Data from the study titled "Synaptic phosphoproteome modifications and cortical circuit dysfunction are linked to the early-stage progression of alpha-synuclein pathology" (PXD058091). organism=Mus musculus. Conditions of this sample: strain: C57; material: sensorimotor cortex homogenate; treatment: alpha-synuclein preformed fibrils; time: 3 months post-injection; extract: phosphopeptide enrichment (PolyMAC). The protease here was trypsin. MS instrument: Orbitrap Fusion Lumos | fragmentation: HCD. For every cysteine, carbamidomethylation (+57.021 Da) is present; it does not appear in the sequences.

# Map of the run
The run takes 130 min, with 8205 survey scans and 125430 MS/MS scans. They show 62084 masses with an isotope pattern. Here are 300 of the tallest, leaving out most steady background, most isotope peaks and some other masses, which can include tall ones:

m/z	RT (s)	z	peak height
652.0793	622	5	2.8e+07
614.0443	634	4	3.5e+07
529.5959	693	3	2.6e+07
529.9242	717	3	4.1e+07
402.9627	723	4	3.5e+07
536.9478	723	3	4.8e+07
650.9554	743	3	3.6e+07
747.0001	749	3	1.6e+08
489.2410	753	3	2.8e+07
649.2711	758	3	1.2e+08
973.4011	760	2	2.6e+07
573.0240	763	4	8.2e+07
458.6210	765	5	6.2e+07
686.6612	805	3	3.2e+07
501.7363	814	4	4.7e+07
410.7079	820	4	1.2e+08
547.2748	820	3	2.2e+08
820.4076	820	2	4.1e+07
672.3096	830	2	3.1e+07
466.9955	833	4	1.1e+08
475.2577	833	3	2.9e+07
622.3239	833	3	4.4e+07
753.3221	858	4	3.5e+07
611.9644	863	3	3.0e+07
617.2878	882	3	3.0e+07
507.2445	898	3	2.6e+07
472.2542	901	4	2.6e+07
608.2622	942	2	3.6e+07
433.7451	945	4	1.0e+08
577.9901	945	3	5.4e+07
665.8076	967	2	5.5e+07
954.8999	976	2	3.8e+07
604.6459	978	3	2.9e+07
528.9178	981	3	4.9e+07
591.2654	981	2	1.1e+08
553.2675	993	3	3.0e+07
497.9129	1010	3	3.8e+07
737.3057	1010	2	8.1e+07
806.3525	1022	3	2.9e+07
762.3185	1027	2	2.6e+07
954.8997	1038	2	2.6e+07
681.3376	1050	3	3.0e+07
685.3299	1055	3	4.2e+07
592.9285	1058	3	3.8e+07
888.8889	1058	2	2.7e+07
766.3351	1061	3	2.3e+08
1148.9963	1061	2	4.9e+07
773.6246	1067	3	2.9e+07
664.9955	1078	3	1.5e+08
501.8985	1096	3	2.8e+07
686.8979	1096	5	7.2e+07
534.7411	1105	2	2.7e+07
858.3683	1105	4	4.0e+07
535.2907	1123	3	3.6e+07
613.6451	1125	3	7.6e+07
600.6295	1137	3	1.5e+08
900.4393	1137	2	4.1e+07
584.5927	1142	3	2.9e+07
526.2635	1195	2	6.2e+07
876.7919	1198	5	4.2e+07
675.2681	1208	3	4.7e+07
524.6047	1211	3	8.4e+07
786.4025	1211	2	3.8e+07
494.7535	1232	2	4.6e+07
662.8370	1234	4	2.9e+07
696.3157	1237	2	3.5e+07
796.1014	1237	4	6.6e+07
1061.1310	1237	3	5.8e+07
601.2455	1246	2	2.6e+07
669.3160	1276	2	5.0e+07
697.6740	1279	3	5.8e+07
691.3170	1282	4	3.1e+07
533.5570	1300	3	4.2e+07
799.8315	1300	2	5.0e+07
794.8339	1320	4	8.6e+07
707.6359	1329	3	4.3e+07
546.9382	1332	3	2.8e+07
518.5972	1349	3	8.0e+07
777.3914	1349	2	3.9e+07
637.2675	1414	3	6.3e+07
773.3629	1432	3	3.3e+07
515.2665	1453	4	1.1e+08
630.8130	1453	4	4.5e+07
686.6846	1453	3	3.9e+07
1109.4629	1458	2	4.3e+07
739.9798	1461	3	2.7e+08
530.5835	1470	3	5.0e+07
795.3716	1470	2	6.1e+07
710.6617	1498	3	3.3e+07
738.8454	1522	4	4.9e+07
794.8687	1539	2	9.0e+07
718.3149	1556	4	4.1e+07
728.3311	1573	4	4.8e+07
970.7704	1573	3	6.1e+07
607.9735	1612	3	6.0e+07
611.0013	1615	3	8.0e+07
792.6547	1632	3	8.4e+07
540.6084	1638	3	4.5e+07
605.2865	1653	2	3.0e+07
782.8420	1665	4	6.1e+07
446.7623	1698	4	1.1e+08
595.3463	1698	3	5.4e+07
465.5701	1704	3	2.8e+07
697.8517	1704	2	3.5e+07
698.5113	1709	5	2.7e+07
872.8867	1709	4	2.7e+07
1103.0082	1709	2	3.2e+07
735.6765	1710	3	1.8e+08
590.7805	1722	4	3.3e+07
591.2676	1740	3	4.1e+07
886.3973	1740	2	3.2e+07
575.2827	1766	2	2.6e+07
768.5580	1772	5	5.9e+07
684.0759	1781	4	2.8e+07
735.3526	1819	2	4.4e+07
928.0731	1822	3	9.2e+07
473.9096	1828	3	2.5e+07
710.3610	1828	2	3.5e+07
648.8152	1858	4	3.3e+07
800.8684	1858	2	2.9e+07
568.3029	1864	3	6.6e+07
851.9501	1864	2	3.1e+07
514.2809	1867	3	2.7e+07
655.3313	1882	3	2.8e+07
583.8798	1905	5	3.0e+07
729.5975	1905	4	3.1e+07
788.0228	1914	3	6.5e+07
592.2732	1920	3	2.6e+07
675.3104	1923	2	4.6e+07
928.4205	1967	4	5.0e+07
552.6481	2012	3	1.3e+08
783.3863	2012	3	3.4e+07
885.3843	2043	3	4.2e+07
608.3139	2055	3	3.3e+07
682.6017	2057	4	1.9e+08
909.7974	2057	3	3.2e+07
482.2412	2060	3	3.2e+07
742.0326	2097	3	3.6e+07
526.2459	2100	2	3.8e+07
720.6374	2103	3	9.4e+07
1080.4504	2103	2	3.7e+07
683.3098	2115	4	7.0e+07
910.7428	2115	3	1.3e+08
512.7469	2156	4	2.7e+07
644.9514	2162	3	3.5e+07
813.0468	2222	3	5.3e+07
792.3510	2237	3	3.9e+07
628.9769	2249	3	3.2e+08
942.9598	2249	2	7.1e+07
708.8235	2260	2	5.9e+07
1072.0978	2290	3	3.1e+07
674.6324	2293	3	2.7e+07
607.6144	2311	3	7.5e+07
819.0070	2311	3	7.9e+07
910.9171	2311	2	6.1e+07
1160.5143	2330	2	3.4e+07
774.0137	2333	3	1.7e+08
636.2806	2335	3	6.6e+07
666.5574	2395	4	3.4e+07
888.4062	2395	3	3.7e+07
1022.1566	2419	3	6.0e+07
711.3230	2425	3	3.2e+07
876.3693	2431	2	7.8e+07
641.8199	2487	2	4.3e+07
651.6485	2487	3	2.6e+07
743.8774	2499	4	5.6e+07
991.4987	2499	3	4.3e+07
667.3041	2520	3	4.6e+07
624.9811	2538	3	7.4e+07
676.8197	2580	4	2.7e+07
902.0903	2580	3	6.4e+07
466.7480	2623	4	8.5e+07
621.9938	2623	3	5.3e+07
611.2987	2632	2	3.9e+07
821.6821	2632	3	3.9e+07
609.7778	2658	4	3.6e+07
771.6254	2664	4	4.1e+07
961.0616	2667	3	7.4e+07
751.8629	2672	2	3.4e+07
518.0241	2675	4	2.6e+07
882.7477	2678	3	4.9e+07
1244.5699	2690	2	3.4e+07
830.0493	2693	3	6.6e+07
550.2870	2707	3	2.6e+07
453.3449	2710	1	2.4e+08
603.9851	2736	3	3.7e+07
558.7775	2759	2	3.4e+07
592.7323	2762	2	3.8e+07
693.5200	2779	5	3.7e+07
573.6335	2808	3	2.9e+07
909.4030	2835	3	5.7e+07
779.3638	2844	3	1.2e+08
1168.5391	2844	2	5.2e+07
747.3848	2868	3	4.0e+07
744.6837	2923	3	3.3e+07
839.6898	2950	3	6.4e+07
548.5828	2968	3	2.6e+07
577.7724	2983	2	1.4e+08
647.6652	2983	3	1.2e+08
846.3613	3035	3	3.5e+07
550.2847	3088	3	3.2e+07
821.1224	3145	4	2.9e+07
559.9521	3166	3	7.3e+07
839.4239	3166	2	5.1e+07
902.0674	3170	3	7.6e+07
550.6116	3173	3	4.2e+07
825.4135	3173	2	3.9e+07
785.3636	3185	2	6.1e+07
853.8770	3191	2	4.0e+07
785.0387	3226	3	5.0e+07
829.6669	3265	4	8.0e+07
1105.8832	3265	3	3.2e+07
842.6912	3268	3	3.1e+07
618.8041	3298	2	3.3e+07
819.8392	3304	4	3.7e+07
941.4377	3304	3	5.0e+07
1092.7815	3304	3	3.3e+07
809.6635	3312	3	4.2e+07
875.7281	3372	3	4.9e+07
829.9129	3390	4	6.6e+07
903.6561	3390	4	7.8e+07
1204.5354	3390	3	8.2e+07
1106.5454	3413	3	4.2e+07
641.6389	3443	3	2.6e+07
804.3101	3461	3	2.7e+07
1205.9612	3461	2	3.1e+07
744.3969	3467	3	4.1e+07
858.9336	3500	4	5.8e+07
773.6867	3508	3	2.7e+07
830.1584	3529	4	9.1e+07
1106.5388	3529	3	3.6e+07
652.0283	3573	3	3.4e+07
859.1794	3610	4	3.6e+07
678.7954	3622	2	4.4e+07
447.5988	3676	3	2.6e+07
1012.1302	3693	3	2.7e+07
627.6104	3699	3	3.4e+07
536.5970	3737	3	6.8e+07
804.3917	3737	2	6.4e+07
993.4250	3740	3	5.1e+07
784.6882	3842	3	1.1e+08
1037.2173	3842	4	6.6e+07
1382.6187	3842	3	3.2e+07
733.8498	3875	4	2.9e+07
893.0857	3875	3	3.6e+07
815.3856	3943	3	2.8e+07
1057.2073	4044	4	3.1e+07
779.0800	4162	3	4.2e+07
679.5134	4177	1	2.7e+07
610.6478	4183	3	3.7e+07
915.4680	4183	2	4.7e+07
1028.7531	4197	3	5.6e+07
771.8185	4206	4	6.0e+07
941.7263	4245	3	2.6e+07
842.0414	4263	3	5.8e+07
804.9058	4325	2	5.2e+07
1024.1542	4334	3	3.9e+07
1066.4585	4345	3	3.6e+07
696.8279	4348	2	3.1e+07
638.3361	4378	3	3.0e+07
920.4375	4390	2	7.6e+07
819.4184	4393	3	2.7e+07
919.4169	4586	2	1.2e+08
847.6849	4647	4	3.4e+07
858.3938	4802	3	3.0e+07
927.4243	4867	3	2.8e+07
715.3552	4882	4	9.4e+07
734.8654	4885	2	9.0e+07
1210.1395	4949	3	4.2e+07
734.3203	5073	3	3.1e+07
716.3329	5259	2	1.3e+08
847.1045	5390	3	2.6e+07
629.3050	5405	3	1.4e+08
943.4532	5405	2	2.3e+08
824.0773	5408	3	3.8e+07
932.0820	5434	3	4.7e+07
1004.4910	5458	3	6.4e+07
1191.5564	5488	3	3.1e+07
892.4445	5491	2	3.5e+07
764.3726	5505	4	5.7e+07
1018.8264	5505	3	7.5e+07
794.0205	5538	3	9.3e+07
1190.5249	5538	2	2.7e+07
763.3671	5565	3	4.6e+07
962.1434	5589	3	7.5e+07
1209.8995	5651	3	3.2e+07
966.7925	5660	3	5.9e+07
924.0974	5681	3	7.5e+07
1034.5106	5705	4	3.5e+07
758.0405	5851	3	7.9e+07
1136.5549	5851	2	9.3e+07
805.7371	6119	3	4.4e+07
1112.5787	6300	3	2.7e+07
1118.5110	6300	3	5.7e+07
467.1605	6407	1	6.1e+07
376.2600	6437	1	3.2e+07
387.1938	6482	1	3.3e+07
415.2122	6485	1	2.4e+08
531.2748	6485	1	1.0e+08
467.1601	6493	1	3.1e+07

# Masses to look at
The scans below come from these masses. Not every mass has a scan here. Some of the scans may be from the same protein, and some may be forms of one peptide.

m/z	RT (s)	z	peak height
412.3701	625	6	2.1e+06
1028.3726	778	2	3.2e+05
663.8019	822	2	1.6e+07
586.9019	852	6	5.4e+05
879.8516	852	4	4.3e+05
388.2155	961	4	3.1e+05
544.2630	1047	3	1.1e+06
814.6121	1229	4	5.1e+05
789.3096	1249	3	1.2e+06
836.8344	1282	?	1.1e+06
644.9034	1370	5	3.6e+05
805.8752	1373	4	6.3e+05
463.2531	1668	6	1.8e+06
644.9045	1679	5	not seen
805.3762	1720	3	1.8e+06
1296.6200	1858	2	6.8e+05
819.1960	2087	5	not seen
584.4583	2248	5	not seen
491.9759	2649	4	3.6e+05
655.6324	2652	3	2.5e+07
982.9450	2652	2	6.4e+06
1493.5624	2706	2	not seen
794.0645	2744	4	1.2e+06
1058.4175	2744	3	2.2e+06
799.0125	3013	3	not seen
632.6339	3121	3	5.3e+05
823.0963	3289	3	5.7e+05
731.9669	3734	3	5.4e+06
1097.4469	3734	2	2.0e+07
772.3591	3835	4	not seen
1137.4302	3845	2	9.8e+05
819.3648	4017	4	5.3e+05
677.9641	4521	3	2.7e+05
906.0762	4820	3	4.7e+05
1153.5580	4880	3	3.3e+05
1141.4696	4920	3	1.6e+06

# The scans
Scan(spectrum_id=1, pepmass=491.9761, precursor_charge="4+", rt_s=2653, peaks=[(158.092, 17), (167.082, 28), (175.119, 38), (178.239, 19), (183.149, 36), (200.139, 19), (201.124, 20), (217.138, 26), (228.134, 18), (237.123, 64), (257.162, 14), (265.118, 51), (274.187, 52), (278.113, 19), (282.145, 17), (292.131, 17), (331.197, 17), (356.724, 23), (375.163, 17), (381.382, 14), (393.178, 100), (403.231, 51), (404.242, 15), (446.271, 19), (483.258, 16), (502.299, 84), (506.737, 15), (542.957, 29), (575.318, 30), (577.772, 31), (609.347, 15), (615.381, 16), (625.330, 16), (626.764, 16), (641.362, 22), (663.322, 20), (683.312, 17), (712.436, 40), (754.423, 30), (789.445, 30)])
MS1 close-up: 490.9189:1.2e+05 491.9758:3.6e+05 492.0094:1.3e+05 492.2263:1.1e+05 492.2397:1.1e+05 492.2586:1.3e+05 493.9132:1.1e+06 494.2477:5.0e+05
Likeliest peptide: AAFS(ph)KDES(ph)KEPIVEVR, probability 90%
Matched peaks:
mz,ion
158.092,y1-NH3
175.119,y1
257.162,y2-NH3
274.187,y2
356.724,y6²⁺
403.231,y3
502.299,y4
615.381,y5
626.764,b11-H3PO4²⁺
683.312,b12-H3PO4²⁺
712.436,y6

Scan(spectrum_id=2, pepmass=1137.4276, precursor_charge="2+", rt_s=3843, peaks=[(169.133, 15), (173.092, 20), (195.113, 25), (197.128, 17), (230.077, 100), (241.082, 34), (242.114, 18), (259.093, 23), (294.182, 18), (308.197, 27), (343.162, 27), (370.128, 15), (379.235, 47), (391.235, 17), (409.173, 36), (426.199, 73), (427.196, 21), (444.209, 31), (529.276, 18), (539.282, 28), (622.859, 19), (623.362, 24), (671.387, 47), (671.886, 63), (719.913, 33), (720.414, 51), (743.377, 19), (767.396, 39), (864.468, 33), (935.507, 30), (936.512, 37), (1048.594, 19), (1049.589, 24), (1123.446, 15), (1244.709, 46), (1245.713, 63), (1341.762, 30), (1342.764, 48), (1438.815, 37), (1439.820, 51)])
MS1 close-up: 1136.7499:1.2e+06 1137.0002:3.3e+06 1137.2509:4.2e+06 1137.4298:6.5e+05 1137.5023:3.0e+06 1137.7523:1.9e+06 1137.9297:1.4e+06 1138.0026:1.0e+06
Likeliest peptide: DNLTLWTS(ph)DQQDDDGGEGNN, probability 40%; alternatively DNLTLWT(ph)SDQQDDDGGEGNN, probability 20%
Matched peaks for the first candidate:
mz,ion
230.077,b2
343.162,b3
426.199,b4-H2O
444.209,b4
539.282,b5-H2O
743.377,b6

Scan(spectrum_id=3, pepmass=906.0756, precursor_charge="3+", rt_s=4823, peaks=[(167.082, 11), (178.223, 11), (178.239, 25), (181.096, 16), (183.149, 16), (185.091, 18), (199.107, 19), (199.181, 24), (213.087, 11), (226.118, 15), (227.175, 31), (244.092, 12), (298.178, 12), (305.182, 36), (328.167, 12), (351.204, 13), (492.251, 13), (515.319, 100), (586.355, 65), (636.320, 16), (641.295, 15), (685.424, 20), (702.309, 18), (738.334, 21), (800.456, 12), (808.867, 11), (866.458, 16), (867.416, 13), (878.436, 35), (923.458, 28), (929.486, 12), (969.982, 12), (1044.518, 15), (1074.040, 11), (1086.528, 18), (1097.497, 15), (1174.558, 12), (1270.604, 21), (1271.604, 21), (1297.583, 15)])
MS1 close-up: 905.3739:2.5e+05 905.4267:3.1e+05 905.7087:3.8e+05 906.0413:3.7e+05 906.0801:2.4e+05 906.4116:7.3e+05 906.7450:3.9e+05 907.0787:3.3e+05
Likeliest peptide: LILTDNGSAPTFCS(ph)DDEDVAPLSAK, probability 40%; alternatively LILTDNGS(ph)APTFCSDDEDVAPLSAK, probability 25%; alternatively LILTDNGSAPT(ph)FCSDDEDVAPLSAK, probability 15%; alternatively LILT(ph)DNGSAPTFCSDDEDVAPLSAK, probability 10%
Matched peaks for the first candidate:
mz,ion
199.181,a2
227.175,b2
298.178,PLS internal
305.182,y3
515.319,y5
586.355,y6
685.424,y7
800.456,y8
929.486,y9
1044.518,y10

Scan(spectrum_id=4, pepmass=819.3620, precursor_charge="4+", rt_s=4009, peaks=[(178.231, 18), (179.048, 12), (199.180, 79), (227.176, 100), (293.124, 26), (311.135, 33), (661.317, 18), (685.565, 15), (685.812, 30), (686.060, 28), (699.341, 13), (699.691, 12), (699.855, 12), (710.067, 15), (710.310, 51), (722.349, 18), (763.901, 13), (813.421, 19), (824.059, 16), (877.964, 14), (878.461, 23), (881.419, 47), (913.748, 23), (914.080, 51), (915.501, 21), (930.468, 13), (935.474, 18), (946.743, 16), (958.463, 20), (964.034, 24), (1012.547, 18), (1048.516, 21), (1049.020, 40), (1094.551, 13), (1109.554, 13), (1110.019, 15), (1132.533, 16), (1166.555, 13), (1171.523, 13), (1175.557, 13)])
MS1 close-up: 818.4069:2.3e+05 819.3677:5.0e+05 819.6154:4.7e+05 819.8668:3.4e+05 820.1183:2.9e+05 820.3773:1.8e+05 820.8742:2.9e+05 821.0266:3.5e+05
Likeliest peptide: LLLPGS(ph)S(ph)PSS(ph)PEDEVKDREGEVTASHGLK, probability 45%; alternatively LLLPGSS(ph)PS(ph)S(ph)PEDEVKDREGEVTASHGLK, probability 30%; alternatively LLLPGS(ph)S(ph)PS(ph)SPEDEVKDREGEVTASHGLK, probability 10%; alternatively LLLPGS(ph)SPS(ph)S(ph)PEDEVKDREGEVTASHGLK, probability 5%
Matched peaks for the first candidate:
mz,ion
199.180,a2
227.176,b2
699.341,y19³⁺
699.855,y13²⁺
763.901,y14²⁺
813.421,y15²⁺
877.964,y16²⁺
878.461,y16²⁺ 13C
935.474,y17²⁺
1048.516,y19²⁺
1049.020,y19²⁺ 13C
1109.554,y11-H2O

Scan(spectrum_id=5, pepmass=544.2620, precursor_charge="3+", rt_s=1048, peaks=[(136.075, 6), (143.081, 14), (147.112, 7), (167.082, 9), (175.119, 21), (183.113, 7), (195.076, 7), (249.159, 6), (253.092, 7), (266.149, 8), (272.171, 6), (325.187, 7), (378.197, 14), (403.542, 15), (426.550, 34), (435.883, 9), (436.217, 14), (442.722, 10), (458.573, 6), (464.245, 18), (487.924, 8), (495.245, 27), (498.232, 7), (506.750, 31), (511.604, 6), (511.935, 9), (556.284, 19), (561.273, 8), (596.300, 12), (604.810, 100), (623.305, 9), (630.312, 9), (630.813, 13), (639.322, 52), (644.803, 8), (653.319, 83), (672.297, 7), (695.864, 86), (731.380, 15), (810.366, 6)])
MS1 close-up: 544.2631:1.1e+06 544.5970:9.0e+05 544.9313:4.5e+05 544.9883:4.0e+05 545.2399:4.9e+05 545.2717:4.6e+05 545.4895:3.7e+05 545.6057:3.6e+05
Likeliest peptide: AALS(ph)PVQEHETGRR, probability 99%
Matched peaks:
mz,ion
143.081,b2
175.119,y1
325.187,b4-H3PO4
378.197,y6²⁺
442.722,y7²⁺
498.232,y8-NH3²⁺
506.750,y8²⁺
511.604,prec-H3PO4³⁺
511.935,prec-H3PO4³⁺ 13C
556.284,y9²⁺
596.300,y10-NH3²⁺
604.810,y10²⁺
639.322,y11-H3PO4²⁺
695.864,y12-H3PO4²⁺
731.380,y13-H3PO4²⁺

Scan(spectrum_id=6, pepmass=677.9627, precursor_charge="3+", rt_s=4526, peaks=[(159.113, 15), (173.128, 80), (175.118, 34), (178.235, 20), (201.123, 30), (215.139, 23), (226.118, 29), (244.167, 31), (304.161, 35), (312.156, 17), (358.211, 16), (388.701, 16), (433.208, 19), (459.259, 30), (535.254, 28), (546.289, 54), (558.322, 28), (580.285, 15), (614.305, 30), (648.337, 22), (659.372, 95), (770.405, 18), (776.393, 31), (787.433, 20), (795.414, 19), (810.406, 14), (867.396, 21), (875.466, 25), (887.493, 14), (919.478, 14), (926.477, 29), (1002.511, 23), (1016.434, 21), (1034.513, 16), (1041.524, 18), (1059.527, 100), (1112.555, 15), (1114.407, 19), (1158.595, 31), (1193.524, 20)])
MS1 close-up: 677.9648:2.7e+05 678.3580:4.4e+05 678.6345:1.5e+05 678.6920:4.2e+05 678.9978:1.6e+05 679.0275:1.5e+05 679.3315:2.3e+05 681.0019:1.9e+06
Likeliest peptide: SLDS(ph)LDKCDMQILEER, probability 98%
Matched peaks:
mz,ion
173.128,a2
175.118,y1
201.123,b2
304.161,y2
433.208,y3
546.289,y4
659.372,y5
770.405,y6-NH3
787.433,y6
867.396,y14-H3PO4²⁺
1016.434,b9-H3PO4
1114.407,b9
1193.524,y9

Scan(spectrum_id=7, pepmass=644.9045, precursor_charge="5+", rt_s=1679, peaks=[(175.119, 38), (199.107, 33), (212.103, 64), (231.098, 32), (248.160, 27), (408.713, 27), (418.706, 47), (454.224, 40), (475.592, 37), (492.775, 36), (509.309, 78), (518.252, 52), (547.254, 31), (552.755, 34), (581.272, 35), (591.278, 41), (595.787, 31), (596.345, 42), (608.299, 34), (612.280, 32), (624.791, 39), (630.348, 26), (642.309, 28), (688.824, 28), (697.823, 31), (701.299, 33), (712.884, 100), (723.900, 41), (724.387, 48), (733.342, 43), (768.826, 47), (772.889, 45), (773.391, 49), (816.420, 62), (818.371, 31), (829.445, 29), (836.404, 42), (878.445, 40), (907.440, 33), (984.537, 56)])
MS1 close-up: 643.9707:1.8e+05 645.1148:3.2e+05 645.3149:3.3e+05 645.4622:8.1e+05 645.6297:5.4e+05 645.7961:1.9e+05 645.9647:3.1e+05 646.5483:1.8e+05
Likeliest peptide: T(ph)PNHDGGKHTEPNETTPLTEPEKGPVETK, probability 20%; alternatively TPNHDGGKHT(ph)EPNETTPLTEPEKGPVETK, probability 20%; alternatively TPNHDGGKHTEPNETT(ph)PLTEPEKGPVETK, probability 15%
Matched peaks for the first candidate:
mz,ion
248.160,y2
475.592,y13³⁺
492.775,y9²⁺
630.348,y6
712.884,y13²⁺
984.537,y9

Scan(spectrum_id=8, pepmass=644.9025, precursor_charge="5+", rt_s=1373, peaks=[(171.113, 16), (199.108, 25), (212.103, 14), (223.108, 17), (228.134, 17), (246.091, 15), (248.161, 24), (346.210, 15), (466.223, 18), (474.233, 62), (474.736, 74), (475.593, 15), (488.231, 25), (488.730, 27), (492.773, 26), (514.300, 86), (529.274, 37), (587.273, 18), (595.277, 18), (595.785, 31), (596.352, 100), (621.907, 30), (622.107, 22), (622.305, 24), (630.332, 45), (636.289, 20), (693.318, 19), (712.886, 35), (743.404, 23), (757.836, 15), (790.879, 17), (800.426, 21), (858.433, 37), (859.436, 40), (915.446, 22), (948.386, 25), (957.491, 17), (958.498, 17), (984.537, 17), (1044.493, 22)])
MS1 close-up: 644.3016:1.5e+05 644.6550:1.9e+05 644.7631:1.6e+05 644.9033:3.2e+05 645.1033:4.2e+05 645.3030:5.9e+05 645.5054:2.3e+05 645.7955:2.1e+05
Likeliest peptide: TPNHDGGKHTEPNETT(ph)PLTEPEKGPVETK, probability 70%; alternatively TPNHDGGKHTEPNET(ph)TPLTEPEKGPVETK, probability 15%
Matched peaks for the first candidate:
mz,ion
171.113,a2
199.108,b2
248.161,y2
475.593,y13³⁺
492.773,y9²⁺
636.289,b12²⁺
693.318,b13²⁺
712.886,y13²⁺
757.836,b14²⁺
984.537,y9

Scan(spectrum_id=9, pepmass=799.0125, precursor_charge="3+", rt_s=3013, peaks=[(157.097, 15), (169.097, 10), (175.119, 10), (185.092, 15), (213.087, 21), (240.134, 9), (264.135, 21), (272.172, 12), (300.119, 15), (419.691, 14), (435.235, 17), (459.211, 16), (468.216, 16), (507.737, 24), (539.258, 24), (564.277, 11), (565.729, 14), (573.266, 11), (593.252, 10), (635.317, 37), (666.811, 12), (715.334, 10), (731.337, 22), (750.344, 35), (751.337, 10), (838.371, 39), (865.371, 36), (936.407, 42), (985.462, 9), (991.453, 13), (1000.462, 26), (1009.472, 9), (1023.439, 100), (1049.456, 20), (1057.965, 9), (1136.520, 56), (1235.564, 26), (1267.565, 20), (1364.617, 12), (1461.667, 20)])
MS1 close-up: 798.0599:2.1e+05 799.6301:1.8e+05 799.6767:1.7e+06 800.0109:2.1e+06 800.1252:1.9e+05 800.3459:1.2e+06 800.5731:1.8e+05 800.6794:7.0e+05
Likeliest peptide: ASSVT(ph)TFTGEPNMCPRCNKR at M+2, probability 15%; alternatively AS(ph)SVTTFTGEPNMCPRCNKR at M+2, probability 15%; alternatively ASS(ph)VTTFTGEPNMCPRCNKR at M+2, probability 15%; alternatively ASSVTT(ph)FTGEPNMCPRCNKR at M+2, probability 5%
Matched peaks for the first candidate:
mz,ion
175.119,y1
666.811,y10²⁺
731.337,y11²⁺
751.337,y12-NH3²⁺
1235.564,y9
1461.667,y11

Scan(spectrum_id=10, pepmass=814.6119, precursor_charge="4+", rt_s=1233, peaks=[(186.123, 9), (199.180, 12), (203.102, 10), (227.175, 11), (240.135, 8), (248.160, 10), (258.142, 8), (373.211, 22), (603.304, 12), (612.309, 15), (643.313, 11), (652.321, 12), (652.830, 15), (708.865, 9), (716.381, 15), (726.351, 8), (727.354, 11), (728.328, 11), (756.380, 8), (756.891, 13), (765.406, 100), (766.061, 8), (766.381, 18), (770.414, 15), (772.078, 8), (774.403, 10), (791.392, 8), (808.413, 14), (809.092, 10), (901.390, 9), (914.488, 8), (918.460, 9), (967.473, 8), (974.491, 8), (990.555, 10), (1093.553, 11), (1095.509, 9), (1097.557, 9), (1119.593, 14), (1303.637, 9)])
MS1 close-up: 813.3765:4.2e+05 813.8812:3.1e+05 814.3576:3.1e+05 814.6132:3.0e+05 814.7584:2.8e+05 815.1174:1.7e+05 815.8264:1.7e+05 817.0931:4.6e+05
Likeliest peptide: T(ph)EEERTPNHDGGKHTEPNETTPLTEPEK at M+2, probability 15%; alternatively TEEERT(ph)PNHDGGKHTEPNETTPLTEPEK at M+2, probability 15%; alternatively TEEERTPNHDGGKHTEPN(deam)ET(ph)TPLTEPEK at M+1, probability 10%; alternatively TEEERTPN(deam)HDGGKHTEPNET(ph)TPLTEPEK at M+1, probability 5%
Matched peaks for the first candidate:
mz,ion
258.142,y2-H2O
373.211,y3
603.304,y5
716.381,y6
728.328,b6-H3PO4
914.488,y8

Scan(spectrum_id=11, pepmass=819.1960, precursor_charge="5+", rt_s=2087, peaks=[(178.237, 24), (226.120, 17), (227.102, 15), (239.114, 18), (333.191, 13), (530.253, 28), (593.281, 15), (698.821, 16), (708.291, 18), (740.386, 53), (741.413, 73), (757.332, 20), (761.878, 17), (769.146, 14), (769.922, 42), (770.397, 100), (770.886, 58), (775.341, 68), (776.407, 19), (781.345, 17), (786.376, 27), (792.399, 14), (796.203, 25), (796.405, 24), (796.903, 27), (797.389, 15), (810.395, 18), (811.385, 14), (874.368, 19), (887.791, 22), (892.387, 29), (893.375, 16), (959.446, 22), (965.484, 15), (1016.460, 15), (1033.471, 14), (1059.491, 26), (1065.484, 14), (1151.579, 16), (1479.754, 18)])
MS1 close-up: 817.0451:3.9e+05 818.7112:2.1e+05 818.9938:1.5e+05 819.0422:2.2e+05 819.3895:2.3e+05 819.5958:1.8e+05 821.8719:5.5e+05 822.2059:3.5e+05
Likeliest peptide: HTEPNETT(ph)PLTEPEKGPVETKSEPPESEAKPAPTEVK at M+1, probability 40%; alternatively HTEPNET(ph)TPLTEPEKGPVETKSEPPESEAKPAPTEVK at M+1, probability 10%
Matched peaks for the first candidate:
mz,ion
239.114,b2
708.291,b6
740.386,y14²⁺
741.413,y7
796.405,y15-NH3²⁺
796.903,y15-NH3²⁺ 13C
887.791,y25³⁺
892.387,b8-H3PO4
1479.754,y14

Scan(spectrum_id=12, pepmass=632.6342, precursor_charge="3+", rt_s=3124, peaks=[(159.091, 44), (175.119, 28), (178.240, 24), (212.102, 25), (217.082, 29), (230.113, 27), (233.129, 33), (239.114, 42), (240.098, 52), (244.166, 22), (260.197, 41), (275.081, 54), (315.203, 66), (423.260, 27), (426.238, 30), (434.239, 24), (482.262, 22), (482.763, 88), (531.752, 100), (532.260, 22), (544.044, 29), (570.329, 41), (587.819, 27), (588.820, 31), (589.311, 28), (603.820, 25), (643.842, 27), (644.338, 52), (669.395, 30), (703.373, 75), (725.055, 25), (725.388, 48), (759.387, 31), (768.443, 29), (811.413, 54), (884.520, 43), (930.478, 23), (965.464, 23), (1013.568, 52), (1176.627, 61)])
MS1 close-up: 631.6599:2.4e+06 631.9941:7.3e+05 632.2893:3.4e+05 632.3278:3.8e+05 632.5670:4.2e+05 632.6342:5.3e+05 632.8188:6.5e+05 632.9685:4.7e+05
Likeliest peptide: NCSETQYESKVFYLK, probability 99%
Matched peaks:
mz,ion
260.197,y2
275.081,b2
315.203,SKV internal
423.260,y3
570.329,y4
588.820,y9²⁺
643.842,y10-H2O²⁺
644.338,y10-NH3²⁺
669.395,y5
703.373,y11²⁺
759.387,y12-NH3²⁺
811.413,y13²⁺
884.520,y7
1013.568,y8
1176.627,y9

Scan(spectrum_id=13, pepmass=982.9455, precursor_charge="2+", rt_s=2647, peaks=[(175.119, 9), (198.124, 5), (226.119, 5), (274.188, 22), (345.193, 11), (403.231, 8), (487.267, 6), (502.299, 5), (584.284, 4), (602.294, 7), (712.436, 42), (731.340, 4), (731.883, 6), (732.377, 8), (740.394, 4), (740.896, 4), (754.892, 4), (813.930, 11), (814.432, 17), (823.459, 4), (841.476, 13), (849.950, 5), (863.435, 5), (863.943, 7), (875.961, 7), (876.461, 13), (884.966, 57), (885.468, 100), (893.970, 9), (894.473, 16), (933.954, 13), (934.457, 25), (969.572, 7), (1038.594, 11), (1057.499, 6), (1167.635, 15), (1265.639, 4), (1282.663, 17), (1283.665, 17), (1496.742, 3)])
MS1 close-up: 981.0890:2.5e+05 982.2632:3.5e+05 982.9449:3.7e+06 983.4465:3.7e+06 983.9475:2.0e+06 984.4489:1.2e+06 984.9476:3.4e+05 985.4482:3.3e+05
The same neutral mass as scan 1, in a different charge state and at about the same time. Recurring here: scan 1's y1, y2, y3, y4 and y6.
Likeliest peptide: AAFS(ph)KDES(ph)KEPIVEVR, probability 99%
Matched peaks:
mz,ion
175.119,y1
274.188,y2
403.231,y3
487.267,b5-H3PO4
502.299,y4
602.294,b6-H3PO4
712.436,y6
731.340,b7-H3PO4
841.476,y7
933.954,prec-H3PO4²⁺
934.457,prec-H3PO4²⁺ 13C
969.572,y8
1038.594,y9-H3PO4
1167.635,y10-H3PO4
1282.663,y11-H3PO4
1283.665,y11-H3PO4 13C

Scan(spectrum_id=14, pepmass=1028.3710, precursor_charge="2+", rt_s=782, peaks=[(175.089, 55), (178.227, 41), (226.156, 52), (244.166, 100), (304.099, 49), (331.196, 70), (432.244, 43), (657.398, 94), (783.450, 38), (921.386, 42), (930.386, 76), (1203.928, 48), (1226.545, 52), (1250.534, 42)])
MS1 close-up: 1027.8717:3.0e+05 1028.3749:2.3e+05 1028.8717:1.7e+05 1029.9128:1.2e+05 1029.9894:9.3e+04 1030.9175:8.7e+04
Likeliest peptide: ES(ph)PT(ph)EEKENM(ox)EMNSPK, probability 25%; alternatively ES(ph)PT(ph)EEKENMEM(ox)NSPK, probability 20%; alternatively ES(ph)PTEEKENM(ox)EMNS(ph)PK, probability 10%
Matched peaks for the first candidate:
mz,ion
226.156,y2-H2O
244.166,y2
331.196,y3

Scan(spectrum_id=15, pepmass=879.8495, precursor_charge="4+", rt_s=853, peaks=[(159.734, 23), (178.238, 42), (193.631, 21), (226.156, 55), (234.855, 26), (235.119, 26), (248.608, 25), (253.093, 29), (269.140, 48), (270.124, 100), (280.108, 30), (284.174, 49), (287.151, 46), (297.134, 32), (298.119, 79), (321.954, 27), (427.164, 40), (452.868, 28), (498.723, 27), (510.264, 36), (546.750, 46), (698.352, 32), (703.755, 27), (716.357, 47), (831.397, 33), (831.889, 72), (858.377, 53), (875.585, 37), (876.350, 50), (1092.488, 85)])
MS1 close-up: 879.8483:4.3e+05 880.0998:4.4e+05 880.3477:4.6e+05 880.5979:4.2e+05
Likeliest peptide: QWECDGENDCHDHSDEAPKNPHCTSPEHK, probability 60%
Matched peaks:
mz,ion
226.156,PK internal
235.119,PH internal
253.093,HD internal
284.174,y2
287.151,a2
297.134,b2-H2O
298.119,b2-NH3
427.164,b3-NH3
510.264,y4
546.750,y9²⁺
698.352,y6
716.357,y12²⁺
858.377,y7
875.585,prec-NH3⁴⁺
1092.488,y9

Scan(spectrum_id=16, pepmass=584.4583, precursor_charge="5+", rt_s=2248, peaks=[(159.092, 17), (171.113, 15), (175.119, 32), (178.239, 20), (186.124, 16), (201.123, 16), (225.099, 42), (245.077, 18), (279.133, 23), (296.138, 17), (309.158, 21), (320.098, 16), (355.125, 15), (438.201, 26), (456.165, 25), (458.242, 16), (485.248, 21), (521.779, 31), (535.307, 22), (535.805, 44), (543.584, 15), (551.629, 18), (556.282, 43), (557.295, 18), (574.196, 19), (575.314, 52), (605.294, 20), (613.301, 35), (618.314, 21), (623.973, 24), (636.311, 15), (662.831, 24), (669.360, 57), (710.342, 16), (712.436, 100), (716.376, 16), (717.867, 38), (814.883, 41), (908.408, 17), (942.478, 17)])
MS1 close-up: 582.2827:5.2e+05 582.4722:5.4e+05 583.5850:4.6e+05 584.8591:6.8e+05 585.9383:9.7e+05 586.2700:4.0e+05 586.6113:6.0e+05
Likeliest peptide: SHACENDQYGKPGGCSDICLLANSHK, probability 90%
Matched peaks:
mz,ion
225.099,b2
296.138,b3
456.165,b4
458.242,CLLA internal
485.248,y4
543.584,y15³⁺
556.282,y5
574.196,PGGCSD internal
605.294,y17³⁺
669.360,y6
814.883,y15²⁺
942.478,y8

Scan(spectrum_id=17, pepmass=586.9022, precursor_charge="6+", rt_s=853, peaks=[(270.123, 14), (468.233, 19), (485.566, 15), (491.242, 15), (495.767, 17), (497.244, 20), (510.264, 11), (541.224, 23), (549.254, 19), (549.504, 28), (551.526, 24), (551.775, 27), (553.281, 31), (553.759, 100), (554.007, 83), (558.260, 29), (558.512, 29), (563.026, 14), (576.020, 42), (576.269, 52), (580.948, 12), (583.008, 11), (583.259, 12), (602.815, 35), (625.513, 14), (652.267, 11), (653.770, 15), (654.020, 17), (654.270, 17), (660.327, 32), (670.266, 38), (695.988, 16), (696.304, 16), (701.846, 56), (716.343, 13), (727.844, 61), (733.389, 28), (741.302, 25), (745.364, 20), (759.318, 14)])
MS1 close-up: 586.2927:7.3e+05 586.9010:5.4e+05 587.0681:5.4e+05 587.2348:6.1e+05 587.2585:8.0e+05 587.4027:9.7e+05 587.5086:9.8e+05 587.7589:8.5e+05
Likeliest peptide: QWECDGENDCHDHSDEAPKNPHCTSPEHK, probability 60%
Matched peaks:
mz,ion
510.264,y4
716.343,y12²⁺

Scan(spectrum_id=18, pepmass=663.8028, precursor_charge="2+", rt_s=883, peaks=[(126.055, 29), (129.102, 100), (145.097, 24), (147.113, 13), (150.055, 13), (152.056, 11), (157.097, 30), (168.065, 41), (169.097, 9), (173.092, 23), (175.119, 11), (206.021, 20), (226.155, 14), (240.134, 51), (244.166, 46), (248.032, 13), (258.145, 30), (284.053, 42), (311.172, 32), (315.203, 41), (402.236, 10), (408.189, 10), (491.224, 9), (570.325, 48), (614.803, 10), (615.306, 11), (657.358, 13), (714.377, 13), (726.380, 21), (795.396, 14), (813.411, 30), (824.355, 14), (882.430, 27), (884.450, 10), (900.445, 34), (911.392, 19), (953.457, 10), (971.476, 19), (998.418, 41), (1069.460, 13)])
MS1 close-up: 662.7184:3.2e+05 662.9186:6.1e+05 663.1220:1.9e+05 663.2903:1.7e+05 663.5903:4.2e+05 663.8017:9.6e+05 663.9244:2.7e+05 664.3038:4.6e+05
Likeliest peptide: GVTASSS(ph)SPASAPK, probability 80%; alternatively GVTASSSS(ph)PASAPK, probability 20%
Matched peaks for the first candidate:
mz,ion
129.102,a2
145.097,TA-CO internal
147.113,y1
157.097,b2
169.097,PA internal
173.092,TA internal
226.155,y2-H2O
240.134,b3-H2O
244.166,y2
258.145,b3
311.172,b4-H2O
315.203,y3
402.236,y4
570.325,y6
657.358,y7
726.380,y8-H3PO4
813.411,y9-H3PO4
824.355,y8
900.445,y10-H3PO4
911.392,y9
971.476,y11-H3PO4
998.418,y10
1069.460,y11

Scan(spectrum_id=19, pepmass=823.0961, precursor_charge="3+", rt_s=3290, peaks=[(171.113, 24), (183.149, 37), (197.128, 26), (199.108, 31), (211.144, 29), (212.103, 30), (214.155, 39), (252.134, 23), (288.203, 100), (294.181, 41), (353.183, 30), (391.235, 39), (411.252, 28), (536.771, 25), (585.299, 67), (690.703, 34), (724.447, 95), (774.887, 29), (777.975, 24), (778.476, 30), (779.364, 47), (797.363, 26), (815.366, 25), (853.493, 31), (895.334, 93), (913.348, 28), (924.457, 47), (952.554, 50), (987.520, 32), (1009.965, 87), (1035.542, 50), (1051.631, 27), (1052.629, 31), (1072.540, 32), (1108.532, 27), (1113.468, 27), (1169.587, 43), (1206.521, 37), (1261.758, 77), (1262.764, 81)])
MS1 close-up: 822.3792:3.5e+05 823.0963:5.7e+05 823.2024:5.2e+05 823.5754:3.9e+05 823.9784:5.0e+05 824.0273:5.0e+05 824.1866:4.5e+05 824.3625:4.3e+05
Likeliest peptide: RSSS(ph)GEAGTPPVPIVVEPARPGVK, probability 30%; alternatively RSS(ph)SGEAGTPPVPIVVEPARPGVK, probability 30%; alternatively RS(ph)SSGEAGTPPVPIVVEPARPGVK, probability 30%
Matched peaks for the first candidate:
mz,ion
294.181,PPV internal
353.183,GTPP internal
391.235,PPVP internal
724.447,y7
777.975,y15²⁺
778.476,y15²⁺ 13C
815.366,b9-H3PO4
853.493,y8
895.334,b9-H2O
913.348,b9
952.554,y9
1051.631,y10
1052.629,y10 13C
1108.532,b12-H3PO4
1206.521,b12
1261.758,y12
1262.764,y12 13C

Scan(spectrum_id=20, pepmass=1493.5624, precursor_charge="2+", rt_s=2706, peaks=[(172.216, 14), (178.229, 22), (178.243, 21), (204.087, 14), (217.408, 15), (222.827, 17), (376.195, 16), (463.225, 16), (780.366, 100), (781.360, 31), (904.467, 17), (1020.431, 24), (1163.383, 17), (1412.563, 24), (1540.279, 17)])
Likeliest peptide: GGGVWEPGTVNS(ph)QS(ph)S(ph)PWGSGNGANSGGSR, probability 20%; alternatively GGGVWEPGT(ph)VNSQS(ph)S(ph)PWGSGNGANSGGSR, probability 10%; alternatively GGGVWEPGT(ph)VNS(ph)QSS(ph)PWGSGNGANSGGSR, probability 5%; alternatively GGGVWEPGTVNSQS(ph)S(ph)PWGS(ph)GNGANSGGSR, probability 5%
Matched peaks for the first candidate:
mz,ion
376.195,y4
463.225,y5
1020.431,y12

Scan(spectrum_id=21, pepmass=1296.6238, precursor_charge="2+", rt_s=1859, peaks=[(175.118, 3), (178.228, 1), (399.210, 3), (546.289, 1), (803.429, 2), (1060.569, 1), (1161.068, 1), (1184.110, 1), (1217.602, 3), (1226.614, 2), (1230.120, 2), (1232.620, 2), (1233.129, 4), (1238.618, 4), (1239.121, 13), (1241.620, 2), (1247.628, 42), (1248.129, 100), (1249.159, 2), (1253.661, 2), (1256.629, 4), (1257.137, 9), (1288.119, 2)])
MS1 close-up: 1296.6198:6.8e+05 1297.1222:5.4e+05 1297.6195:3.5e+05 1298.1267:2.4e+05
Likeliest peptide: AGGGRPSSPS(ph)PSVVSEKEKEELER, probability 20%; alternatively AGGGRPSS(ph)PSPSVVSEKEKEELER, probability 20%; alternatively AGGGRPS(ph)SPSPSVVSEKEKEELER, probability 5%; alternatively AGGGRPSSPSPS(ph)VVSEKEKEELER, probability 5%
Matched peaks for the first candidate:
mz,ion
175.118,y1
399.210,b5
546.289,y4
803.429,y6
1060.569,y8
1247.628,prec-H3PO4²⁺
1248.129,prec-H3PO4²⁺ 13C
1288.119,prec-NH3²⁺

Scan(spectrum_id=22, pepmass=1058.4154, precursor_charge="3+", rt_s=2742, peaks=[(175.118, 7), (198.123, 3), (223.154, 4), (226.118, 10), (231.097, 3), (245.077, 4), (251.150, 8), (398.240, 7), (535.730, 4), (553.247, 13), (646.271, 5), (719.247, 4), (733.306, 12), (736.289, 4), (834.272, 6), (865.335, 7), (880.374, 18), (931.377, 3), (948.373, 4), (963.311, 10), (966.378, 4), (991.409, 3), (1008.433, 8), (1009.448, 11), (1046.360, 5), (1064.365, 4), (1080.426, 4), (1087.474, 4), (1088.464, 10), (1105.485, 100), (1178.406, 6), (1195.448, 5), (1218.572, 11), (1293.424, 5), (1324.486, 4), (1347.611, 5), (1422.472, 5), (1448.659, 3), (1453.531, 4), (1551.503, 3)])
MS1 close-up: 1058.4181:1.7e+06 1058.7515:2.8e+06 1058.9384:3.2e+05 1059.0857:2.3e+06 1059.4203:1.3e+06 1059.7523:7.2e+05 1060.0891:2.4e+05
Likeliest peptide: HLGS(ph)EDDETNDEESSTEIPQFSSCSHR, probability 99%
Matched peaks:
mz,ion
175.118,y1
198.123,PQ-CO internal
223.154,a2
226.118,PQ internal
231.097,ET internal
245.077,ED internal
251.150,b2
553.247,y9²⁺
646.271,y5
719.247,b6
733.306,y6
736.289,b7-H3PO4
834.272,b7
865.335,b8-H3PO4
880.374,y7
963.311,b8
966.378,b9-H3PO4
991.409,y8-NH3
1008.433,y8
1064.365,b9
1080.426,b10-H3PO4
1087.474,y9-H2O
1088.464,y9-NH3
1105.485,y9
1178.406,b10
1195.448,b11-H3PO4
1218.572,y10
1293.424,b11
1324.486,b12-H3PO4
1347.611,y11
1422.472,b12
1448.659,y12
1453.531,b13-H3PO4
1551.503,b13

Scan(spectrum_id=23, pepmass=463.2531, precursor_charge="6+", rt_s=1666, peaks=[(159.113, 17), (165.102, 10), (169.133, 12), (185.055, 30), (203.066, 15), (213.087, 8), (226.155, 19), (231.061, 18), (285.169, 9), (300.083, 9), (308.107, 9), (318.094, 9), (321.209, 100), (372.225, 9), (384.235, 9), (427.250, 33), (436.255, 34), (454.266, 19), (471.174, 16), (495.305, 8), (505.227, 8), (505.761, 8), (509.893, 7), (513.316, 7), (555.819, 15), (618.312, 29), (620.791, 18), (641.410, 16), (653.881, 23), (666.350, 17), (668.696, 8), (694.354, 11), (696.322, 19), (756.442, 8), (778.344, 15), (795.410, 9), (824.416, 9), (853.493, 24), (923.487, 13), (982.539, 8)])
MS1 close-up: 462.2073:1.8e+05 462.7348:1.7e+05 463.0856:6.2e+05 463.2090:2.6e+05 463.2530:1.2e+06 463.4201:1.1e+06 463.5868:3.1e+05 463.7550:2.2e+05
Likeliest peptide: DDSVKPKPEEDVKPVKEPDIRPQK at M+1, probability 90%
Matched peaks:
mz,ion
203.066,a2
213.087,PD internal
226.155,KP internal
231.061,b2
285.169,y7³⁺
300.083,b3-H2O
318.094,b3
321.209,y5²⁺
372.225,y3
427.250,y7²⁺
436.255,y11³⁺
454.266,PVKE internal
471.174,PEED internal
495.305,IRPQ internal
555.819,y9²⁺
620.791,b11²⁺
641.410,y5
653.881,y11²⁺
666.350,PVKEPD internal
668.696,y17³⁺
696.322,PKPEED internal
756.442,y6
853.493,y7
982.539,y8

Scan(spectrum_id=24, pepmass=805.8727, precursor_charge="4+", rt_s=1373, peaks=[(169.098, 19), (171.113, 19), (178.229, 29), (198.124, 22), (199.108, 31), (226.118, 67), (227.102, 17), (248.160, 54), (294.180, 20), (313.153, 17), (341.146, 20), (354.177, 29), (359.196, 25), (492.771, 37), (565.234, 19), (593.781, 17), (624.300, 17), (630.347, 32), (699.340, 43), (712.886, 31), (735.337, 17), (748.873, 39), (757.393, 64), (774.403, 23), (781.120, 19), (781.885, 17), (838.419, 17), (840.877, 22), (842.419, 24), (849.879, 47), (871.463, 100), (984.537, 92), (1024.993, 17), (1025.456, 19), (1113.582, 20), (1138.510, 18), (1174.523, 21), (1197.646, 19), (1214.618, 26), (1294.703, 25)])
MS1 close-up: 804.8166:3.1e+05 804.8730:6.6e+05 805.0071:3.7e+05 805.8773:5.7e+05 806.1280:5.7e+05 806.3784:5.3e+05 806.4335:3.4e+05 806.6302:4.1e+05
Likeliest peptide: TPNHDGGKHTEPNETT(ph)PLTEPEKGPVETK, probability 70%; alternatively TPNHDGGKHTEPNET(ph)TPLTEPEKGPVETK, probability 15%
Matched peaks for the first candidate:
mz,ion
171.113,a2
199.108,b2
227.102,EP internal
248.160,y2
313.153,b3
341.146,EPN internal
359.196,y3-H2O
492.771,y9²⁺
565.234,b5
630.347,y6
712.886,y13²⁺
849.879,b16-H3PO4²⁺
984.537,y9
1025.456,b28³⁺
1113.582,y10
1174.523,b11
1214.618,y11

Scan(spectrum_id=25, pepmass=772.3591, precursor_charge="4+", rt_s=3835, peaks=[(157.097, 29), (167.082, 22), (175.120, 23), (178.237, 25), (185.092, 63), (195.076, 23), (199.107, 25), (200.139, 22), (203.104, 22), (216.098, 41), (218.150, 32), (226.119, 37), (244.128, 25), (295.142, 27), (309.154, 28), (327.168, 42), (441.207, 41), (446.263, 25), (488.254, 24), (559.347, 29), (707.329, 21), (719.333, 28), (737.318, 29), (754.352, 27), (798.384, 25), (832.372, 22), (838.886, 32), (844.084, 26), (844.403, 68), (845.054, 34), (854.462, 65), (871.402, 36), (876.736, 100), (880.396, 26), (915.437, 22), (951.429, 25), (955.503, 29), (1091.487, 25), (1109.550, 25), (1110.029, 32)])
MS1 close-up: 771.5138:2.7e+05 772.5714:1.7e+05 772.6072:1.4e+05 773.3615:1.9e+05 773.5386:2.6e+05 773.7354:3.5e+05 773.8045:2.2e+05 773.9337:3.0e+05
Likeliest peptide: AATTNPSQGEDLKMDEGNFKT(ph)PDIDLAK, probability 90%
Matched peaks:
mz,ion
200.139,y2-H2O
218.150,y2
226.119,b3-H2O
244.128,b3
327.168,b4-H2O
441.207,b5-H2O
446.263,y4
488.254,DLKM internal
559.347,y5
854.462,y8-H3PO4
876.736,y23³⁺
951.429,y16²⁺
1109.550,y20-H3PO4²⁺

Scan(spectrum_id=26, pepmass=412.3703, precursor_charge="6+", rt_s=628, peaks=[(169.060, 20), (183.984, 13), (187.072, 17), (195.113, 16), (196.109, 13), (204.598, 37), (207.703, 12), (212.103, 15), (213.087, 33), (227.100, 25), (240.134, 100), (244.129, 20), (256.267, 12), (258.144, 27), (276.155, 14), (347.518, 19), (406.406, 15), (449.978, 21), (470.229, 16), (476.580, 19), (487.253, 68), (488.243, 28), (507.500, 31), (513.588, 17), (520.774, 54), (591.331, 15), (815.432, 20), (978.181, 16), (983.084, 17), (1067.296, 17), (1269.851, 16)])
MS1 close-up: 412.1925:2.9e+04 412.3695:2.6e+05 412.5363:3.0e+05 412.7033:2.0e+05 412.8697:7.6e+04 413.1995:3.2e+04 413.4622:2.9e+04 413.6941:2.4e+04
Likeliest peptide: EGEKPDEKESGDKPEAQKPNEK, probability 60%
Matched peaks:
mz,ion
169.060,b2-H2O
187.072,b2
244.129,y4²⁺
258.144,y2-H2O
276.155,y2
347.518,y9³⁺
470.229,y4-NH3
476.580,y13³⁺
487.253,y4
520.774,y9²⁺

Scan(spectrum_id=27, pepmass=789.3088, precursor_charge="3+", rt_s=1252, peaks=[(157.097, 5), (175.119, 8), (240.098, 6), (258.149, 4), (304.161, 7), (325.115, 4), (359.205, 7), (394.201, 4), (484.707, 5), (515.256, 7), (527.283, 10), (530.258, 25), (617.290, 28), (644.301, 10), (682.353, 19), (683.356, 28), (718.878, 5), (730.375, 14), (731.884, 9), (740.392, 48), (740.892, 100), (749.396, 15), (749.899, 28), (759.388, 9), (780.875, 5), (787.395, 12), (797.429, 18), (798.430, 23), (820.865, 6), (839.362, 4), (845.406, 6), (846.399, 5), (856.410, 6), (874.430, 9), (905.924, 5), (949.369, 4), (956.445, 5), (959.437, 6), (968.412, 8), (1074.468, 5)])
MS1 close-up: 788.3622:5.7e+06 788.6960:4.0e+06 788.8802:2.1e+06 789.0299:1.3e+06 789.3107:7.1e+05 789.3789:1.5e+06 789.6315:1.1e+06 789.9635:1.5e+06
Likeliest peptide: CSS(ph)PVDMDHSNAEGGQSPGPEK, probability 35%; alternatively CS(ph)SPVDMDHSNAEGGQSPGPEK, probability 10%; alternatively CSSPVDMDHS(ph)NAEGGQSPGPEK, probability 5%
Matched peaks for the first candidate:
mz,ion
258.149,y2-H2O
527.283,y5
820.865,y16²⁺
856.410,y9

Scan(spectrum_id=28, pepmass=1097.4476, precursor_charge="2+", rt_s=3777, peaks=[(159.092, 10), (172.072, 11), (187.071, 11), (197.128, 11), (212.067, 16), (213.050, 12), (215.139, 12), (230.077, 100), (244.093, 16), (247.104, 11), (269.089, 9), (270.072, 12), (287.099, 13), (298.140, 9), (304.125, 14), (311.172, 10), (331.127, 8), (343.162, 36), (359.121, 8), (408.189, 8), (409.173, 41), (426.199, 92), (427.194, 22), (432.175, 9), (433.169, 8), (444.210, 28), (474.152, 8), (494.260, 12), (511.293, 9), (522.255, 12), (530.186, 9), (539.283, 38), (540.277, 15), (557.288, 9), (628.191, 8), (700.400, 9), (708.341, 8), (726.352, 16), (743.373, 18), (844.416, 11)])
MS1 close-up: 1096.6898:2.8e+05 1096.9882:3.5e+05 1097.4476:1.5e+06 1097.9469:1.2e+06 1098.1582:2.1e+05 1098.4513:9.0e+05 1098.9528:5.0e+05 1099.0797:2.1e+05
Likeliest peptide: DNLTLWTSDQQDDDGGEGNN, probability 90%
Matched peaks:
mz,ion
159.092,imm W
172.072,GN internal
187.071,GE internal
197.128,LT-H2O internal
212.067,b2-H2O
213.050,b2-NH3
215.139,LT internal
230.077,b2
244.093,DQ internal
247.104,y2
287.099,y3-NH3
304.125,y3
331.127,SDQ internal
343.162,b3
359.121,QDD internal
426.199,b4-H2O
432.175,TSDQ internal
433.169,y4
444.210,b4
530.186,y6-NH3
539.283,b5-H2O
557.288,b5
726.352,b6-NH3
743.373,b6
844.416,b7

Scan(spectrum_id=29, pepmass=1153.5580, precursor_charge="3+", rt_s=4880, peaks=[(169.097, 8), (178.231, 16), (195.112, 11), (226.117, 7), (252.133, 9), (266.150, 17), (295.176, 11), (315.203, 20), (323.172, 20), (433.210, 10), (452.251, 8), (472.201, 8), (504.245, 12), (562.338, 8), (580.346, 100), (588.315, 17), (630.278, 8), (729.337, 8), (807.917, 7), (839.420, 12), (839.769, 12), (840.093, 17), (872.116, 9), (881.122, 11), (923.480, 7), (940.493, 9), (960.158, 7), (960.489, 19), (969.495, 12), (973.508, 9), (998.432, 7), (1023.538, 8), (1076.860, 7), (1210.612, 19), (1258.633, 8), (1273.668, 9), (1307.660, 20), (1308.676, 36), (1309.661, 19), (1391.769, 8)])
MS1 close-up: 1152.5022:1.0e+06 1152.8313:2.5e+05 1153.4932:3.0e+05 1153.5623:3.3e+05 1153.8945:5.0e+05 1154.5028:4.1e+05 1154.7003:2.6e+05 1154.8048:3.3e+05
Likeliest peptide: DVFAALGS(ph)PAPATGASGQASELAPSTADSAVPPAPAK at M+1, probability 40%; alternatively DVFAALGSPAPATGASGQAS(ph)ELAPSTADSAVPPAPAK at M+1, probability 5%; alternatively DVFAALGSPAPATGAS(ph)GQASELAPSTADSAVPPAPAK at M+1, probability 5%
Matched peaks for the first candidate:
mz,ion
266.150,PAP internal
315.203,y3
433.210,b4
472.201,PSTAD internal
504.245,b5
580.346,y6
1023.538,y11
1308.676,y14

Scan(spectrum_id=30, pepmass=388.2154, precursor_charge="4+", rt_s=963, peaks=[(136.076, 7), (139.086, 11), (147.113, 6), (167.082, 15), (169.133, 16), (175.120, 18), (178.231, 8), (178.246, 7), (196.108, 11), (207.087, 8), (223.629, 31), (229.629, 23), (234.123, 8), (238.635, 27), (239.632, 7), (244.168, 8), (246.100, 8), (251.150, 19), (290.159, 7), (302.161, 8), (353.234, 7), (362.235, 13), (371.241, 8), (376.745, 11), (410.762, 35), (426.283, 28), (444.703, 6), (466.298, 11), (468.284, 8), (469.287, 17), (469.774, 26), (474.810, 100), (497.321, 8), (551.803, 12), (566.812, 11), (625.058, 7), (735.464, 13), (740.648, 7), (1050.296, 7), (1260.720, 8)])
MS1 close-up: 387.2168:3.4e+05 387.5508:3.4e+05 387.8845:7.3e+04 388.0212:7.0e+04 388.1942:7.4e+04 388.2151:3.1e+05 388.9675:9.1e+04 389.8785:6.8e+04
Likeliest peptide: LHSS(ph)PPVVRPRPK, probability 80%; alternatively LHS(ph)SPPVVRPRPK, probability 20%
Matched peaks for the first candidate:
mz,ion
147.113,y1
244.168,y2
251.150,b2
376.745,y6²⁺
426.283,y7²⁺
466.298,y8-NH3²⁺
474.810,y8²⁺
497.321,y4
735.464,y6-NH3

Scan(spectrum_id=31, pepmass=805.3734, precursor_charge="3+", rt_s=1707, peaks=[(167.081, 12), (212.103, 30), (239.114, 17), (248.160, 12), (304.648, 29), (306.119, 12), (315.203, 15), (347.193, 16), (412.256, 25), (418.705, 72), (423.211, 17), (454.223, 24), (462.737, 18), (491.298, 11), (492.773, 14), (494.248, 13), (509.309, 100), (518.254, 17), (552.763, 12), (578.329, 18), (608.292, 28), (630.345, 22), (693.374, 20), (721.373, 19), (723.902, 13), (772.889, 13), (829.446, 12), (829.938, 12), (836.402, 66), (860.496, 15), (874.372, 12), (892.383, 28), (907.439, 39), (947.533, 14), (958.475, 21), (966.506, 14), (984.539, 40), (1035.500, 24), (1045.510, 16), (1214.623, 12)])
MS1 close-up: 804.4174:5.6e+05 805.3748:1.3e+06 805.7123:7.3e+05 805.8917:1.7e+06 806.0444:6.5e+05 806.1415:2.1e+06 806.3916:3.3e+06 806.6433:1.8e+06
Likeliest peptide: HTEPNETT(ph)PLTEPEKGPVETK, probability 75%; alternatively HTEPNET(ph)TPLTEPEKGPVETK, probability 10%
Matched peaks for the first candidate:
mz,ion
239.114,b2
248.160,y2
492.773,y9²⁺
630.345,y6
892.383,b8-H3PO4
984.539,y9
1214.623,y11

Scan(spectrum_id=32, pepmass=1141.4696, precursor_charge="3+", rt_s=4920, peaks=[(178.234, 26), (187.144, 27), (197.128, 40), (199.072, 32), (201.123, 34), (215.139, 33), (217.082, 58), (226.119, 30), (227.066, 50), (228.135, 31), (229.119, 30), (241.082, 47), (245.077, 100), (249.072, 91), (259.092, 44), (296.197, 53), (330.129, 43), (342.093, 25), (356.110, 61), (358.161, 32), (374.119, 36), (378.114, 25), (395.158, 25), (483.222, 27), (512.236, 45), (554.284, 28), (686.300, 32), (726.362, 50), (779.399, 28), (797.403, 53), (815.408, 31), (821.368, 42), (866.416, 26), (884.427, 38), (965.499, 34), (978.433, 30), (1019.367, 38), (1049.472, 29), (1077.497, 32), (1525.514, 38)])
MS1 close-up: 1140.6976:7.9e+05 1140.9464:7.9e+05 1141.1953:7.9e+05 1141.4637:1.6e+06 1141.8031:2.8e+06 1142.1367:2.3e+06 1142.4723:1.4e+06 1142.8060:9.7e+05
Likeliest peptide: LTVEEATASVSEGGGLQGISMKDS(ph)DEEDEEDD, probability 35%; alternatively LTVEEATASVSEGGGLQGIS(ph)MKDSDEEDEEDD, probability 25%
Matched peaks for the first candidate:
mz,ion
187.144,a2
197.128,b2-H2O
215.139,b2
228.135,GGL internal
249.072,y2
296.197,b3-H2O
330.129,EEA internal
356.110,DEE-H2O internal
358.161,VEE internal
374.119,DEE internal
378.114,y3
554.284,b5-H2O
726.362,b7-H2O
797.403,b8-H2O
815.408,b8
884.427,b9-H2O
1525.514,y13-H3PO4

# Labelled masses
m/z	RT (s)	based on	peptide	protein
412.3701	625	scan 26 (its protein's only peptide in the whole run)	EGEKPDEKESGDKPEAQKPNEK (uncertain)	Hyou1, if the peptide is right (rests on one peptide)
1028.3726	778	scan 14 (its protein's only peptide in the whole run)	ES(ph)PT(ph)EEKENM(ox)EMNSPK (only a guess)	Talpid3, if the peptide is right (rests on one peptide)
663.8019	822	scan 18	GVTASSS(ph)SPASAPK (site uncertain)	Ncam1
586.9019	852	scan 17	QWECDGENDCHDHSDEAPKNPHCTSPEHK (uncertain)	Lrp1, if the peptide is right
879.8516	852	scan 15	QWECDGENDCHDHSDEAPKNPHCTSPEHK (uncertain)	Lrp1, if the peptide is right
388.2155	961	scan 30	LHSS(ph)PPVVRPRPK (site uncertain)	Mast1
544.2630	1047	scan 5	AALS(ph)PVQEHETGRR	Mast1
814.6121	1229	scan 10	T(ph)EEERTPNHDGGKHTEPNETTPLTEPEK at M+2 (only a guess)	a variant or close relative of Ncam1, if the peptide is right
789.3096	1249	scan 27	CSS(ph)PVDMDHSNAEGGQSPGPEK (only a guess)	Ppp6r2, if the peptide is right
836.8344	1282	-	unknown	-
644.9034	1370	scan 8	TPNHDGGKHTEPNETT(ph)PLTEPEKGPVETK (site uncertain)	a variant or close relative of Ncam1
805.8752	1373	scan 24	TPNHDGGKHTEPNETT(ph)PLTEPEKGPVETK (site uncertain)	a variant or close relative of Ncam1
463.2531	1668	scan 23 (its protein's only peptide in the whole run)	DDSVKPKPEEDVKPVKEPDIRPQK at M+1	Brox (rests on one peptide)
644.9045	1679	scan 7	T(ph)PNHDGGKHTEPNETTPLTEPEKGPVETK (only a guess)	a variant or close relative of Ncam1, if the peptide is right
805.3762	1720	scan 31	HTEPNETT(ph)PLTEPEKGPVETK (site uncertain)	a variant or close relative of Ncam1
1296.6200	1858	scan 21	AGGGRPSSPS(ph)PSVVSEKEKEELER (only a guess)	Cadps, if the peptide is right
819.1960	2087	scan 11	HTEPNETT(ph)PLTEPEKGPVETKSEPPESEAKPAPTEVK at M+1 (only a guess)	a variant or close relative of Ncam1, if the peptide is right
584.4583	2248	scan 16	SHACENDQYGKPGGCSDICLLANSHK	Lrp1
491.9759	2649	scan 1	AAFS(ph)KDES(ph)KEPIVEVR	Ncam1
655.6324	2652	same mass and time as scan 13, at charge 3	AAFS(ph)KDES(ph)KEPIVEVR	Ncam1
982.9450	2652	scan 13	AAFS(ph)KDES(ph)KEPIVEVR	Ncam1
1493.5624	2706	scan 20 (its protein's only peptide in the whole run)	GGGVWEPGTVNS(ph)QS(ph)S(ph)PWGSGNGANSGGSR (only a guess)	Tnrc6a, if the peptide is right (rests on one peptide)
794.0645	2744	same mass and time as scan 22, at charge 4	HLGS(ph)EDDETNDEESSTEIPQFSSCSHR	Mast3
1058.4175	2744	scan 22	HLGS(ph)EDDETNDEESSTEIPQFSSCSHR	Mast3
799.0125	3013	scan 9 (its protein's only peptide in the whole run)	ASSVT(ph)TFTGEPNMCPRCNKR at M+2 (only a guess)	Crip2, if the peptide is right (rests on one peptide)
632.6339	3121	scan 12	NCSETQYESKVFYLK	Ywhag
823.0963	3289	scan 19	RSSS(ph)GEAGTPPVPIVVEPARPGVK (site uncertain)	Mast1
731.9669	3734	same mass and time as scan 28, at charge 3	DNLTLWTSDQQDDDGGEGNN	Ywhag
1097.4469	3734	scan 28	DNLTLWTSDQQDDDGGEGNN	Ywhag
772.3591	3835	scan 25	AATTNPSQGEDLKMDEGNFKT(ph)PDIDLAK	Ncam1
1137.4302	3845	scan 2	DNLTLWTS(ph)DQQDDDGGEGNN (only a guess)	Ywhag, if the peptide is right
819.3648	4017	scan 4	LLLPGS(ph)S(ph)PSS(ph)PEDEVKDREGEVTASHGLK (site uncertain)	Fry
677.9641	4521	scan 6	SLDS(ph)LDKCDMQILEER	Fry
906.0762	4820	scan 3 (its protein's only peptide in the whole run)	LILTDNGSAPTFCS(ph)DDEDVAPLSAK (site uncertain)	Fam193a (rests on one peptide)
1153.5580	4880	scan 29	DVFAALGS(ph)PAPATGASGQASELAPSTADSAVPPAPAK at M+1 (only a guess)	a variant or close relative of Ncam1, if the peptide is right
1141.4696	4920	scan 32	LTVEEATASVSEGGGLQGISMKDS(ph)DEEDEEDD (only a guess)	Cadps, if the peptide is right

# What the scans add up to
- Scans 1, 8, 13, 18, 24, 25 and 31: 5 peptides of Neural cell adhesion molecule 1 (Ncam1, P13595) or of its close relatives. Scans 7, 10, 11 and 29 may belong here too.
- Scans 4 and 6: 2 peptides of Protein furry homolog (Fry, E9Q8I9). These scans cover residues 1374-1402 and 2495-2510 of its 3020 residues.
- Scans 5, 19 and 30: 3 peptides of Microtubule-associated serine/threonine-protein kinase 1 (Mast1, Q9R1L5). These scans cover residues 1241-1253 and 1411-1447 of its 1570 residues.
- Scans 12 and 28: 2 peptides of 14-3-3 protein gamma (Ywhag, P61982). These scans cover residues 111-125 and 228-247 of its 247 residues. Scan 2 may belong here too.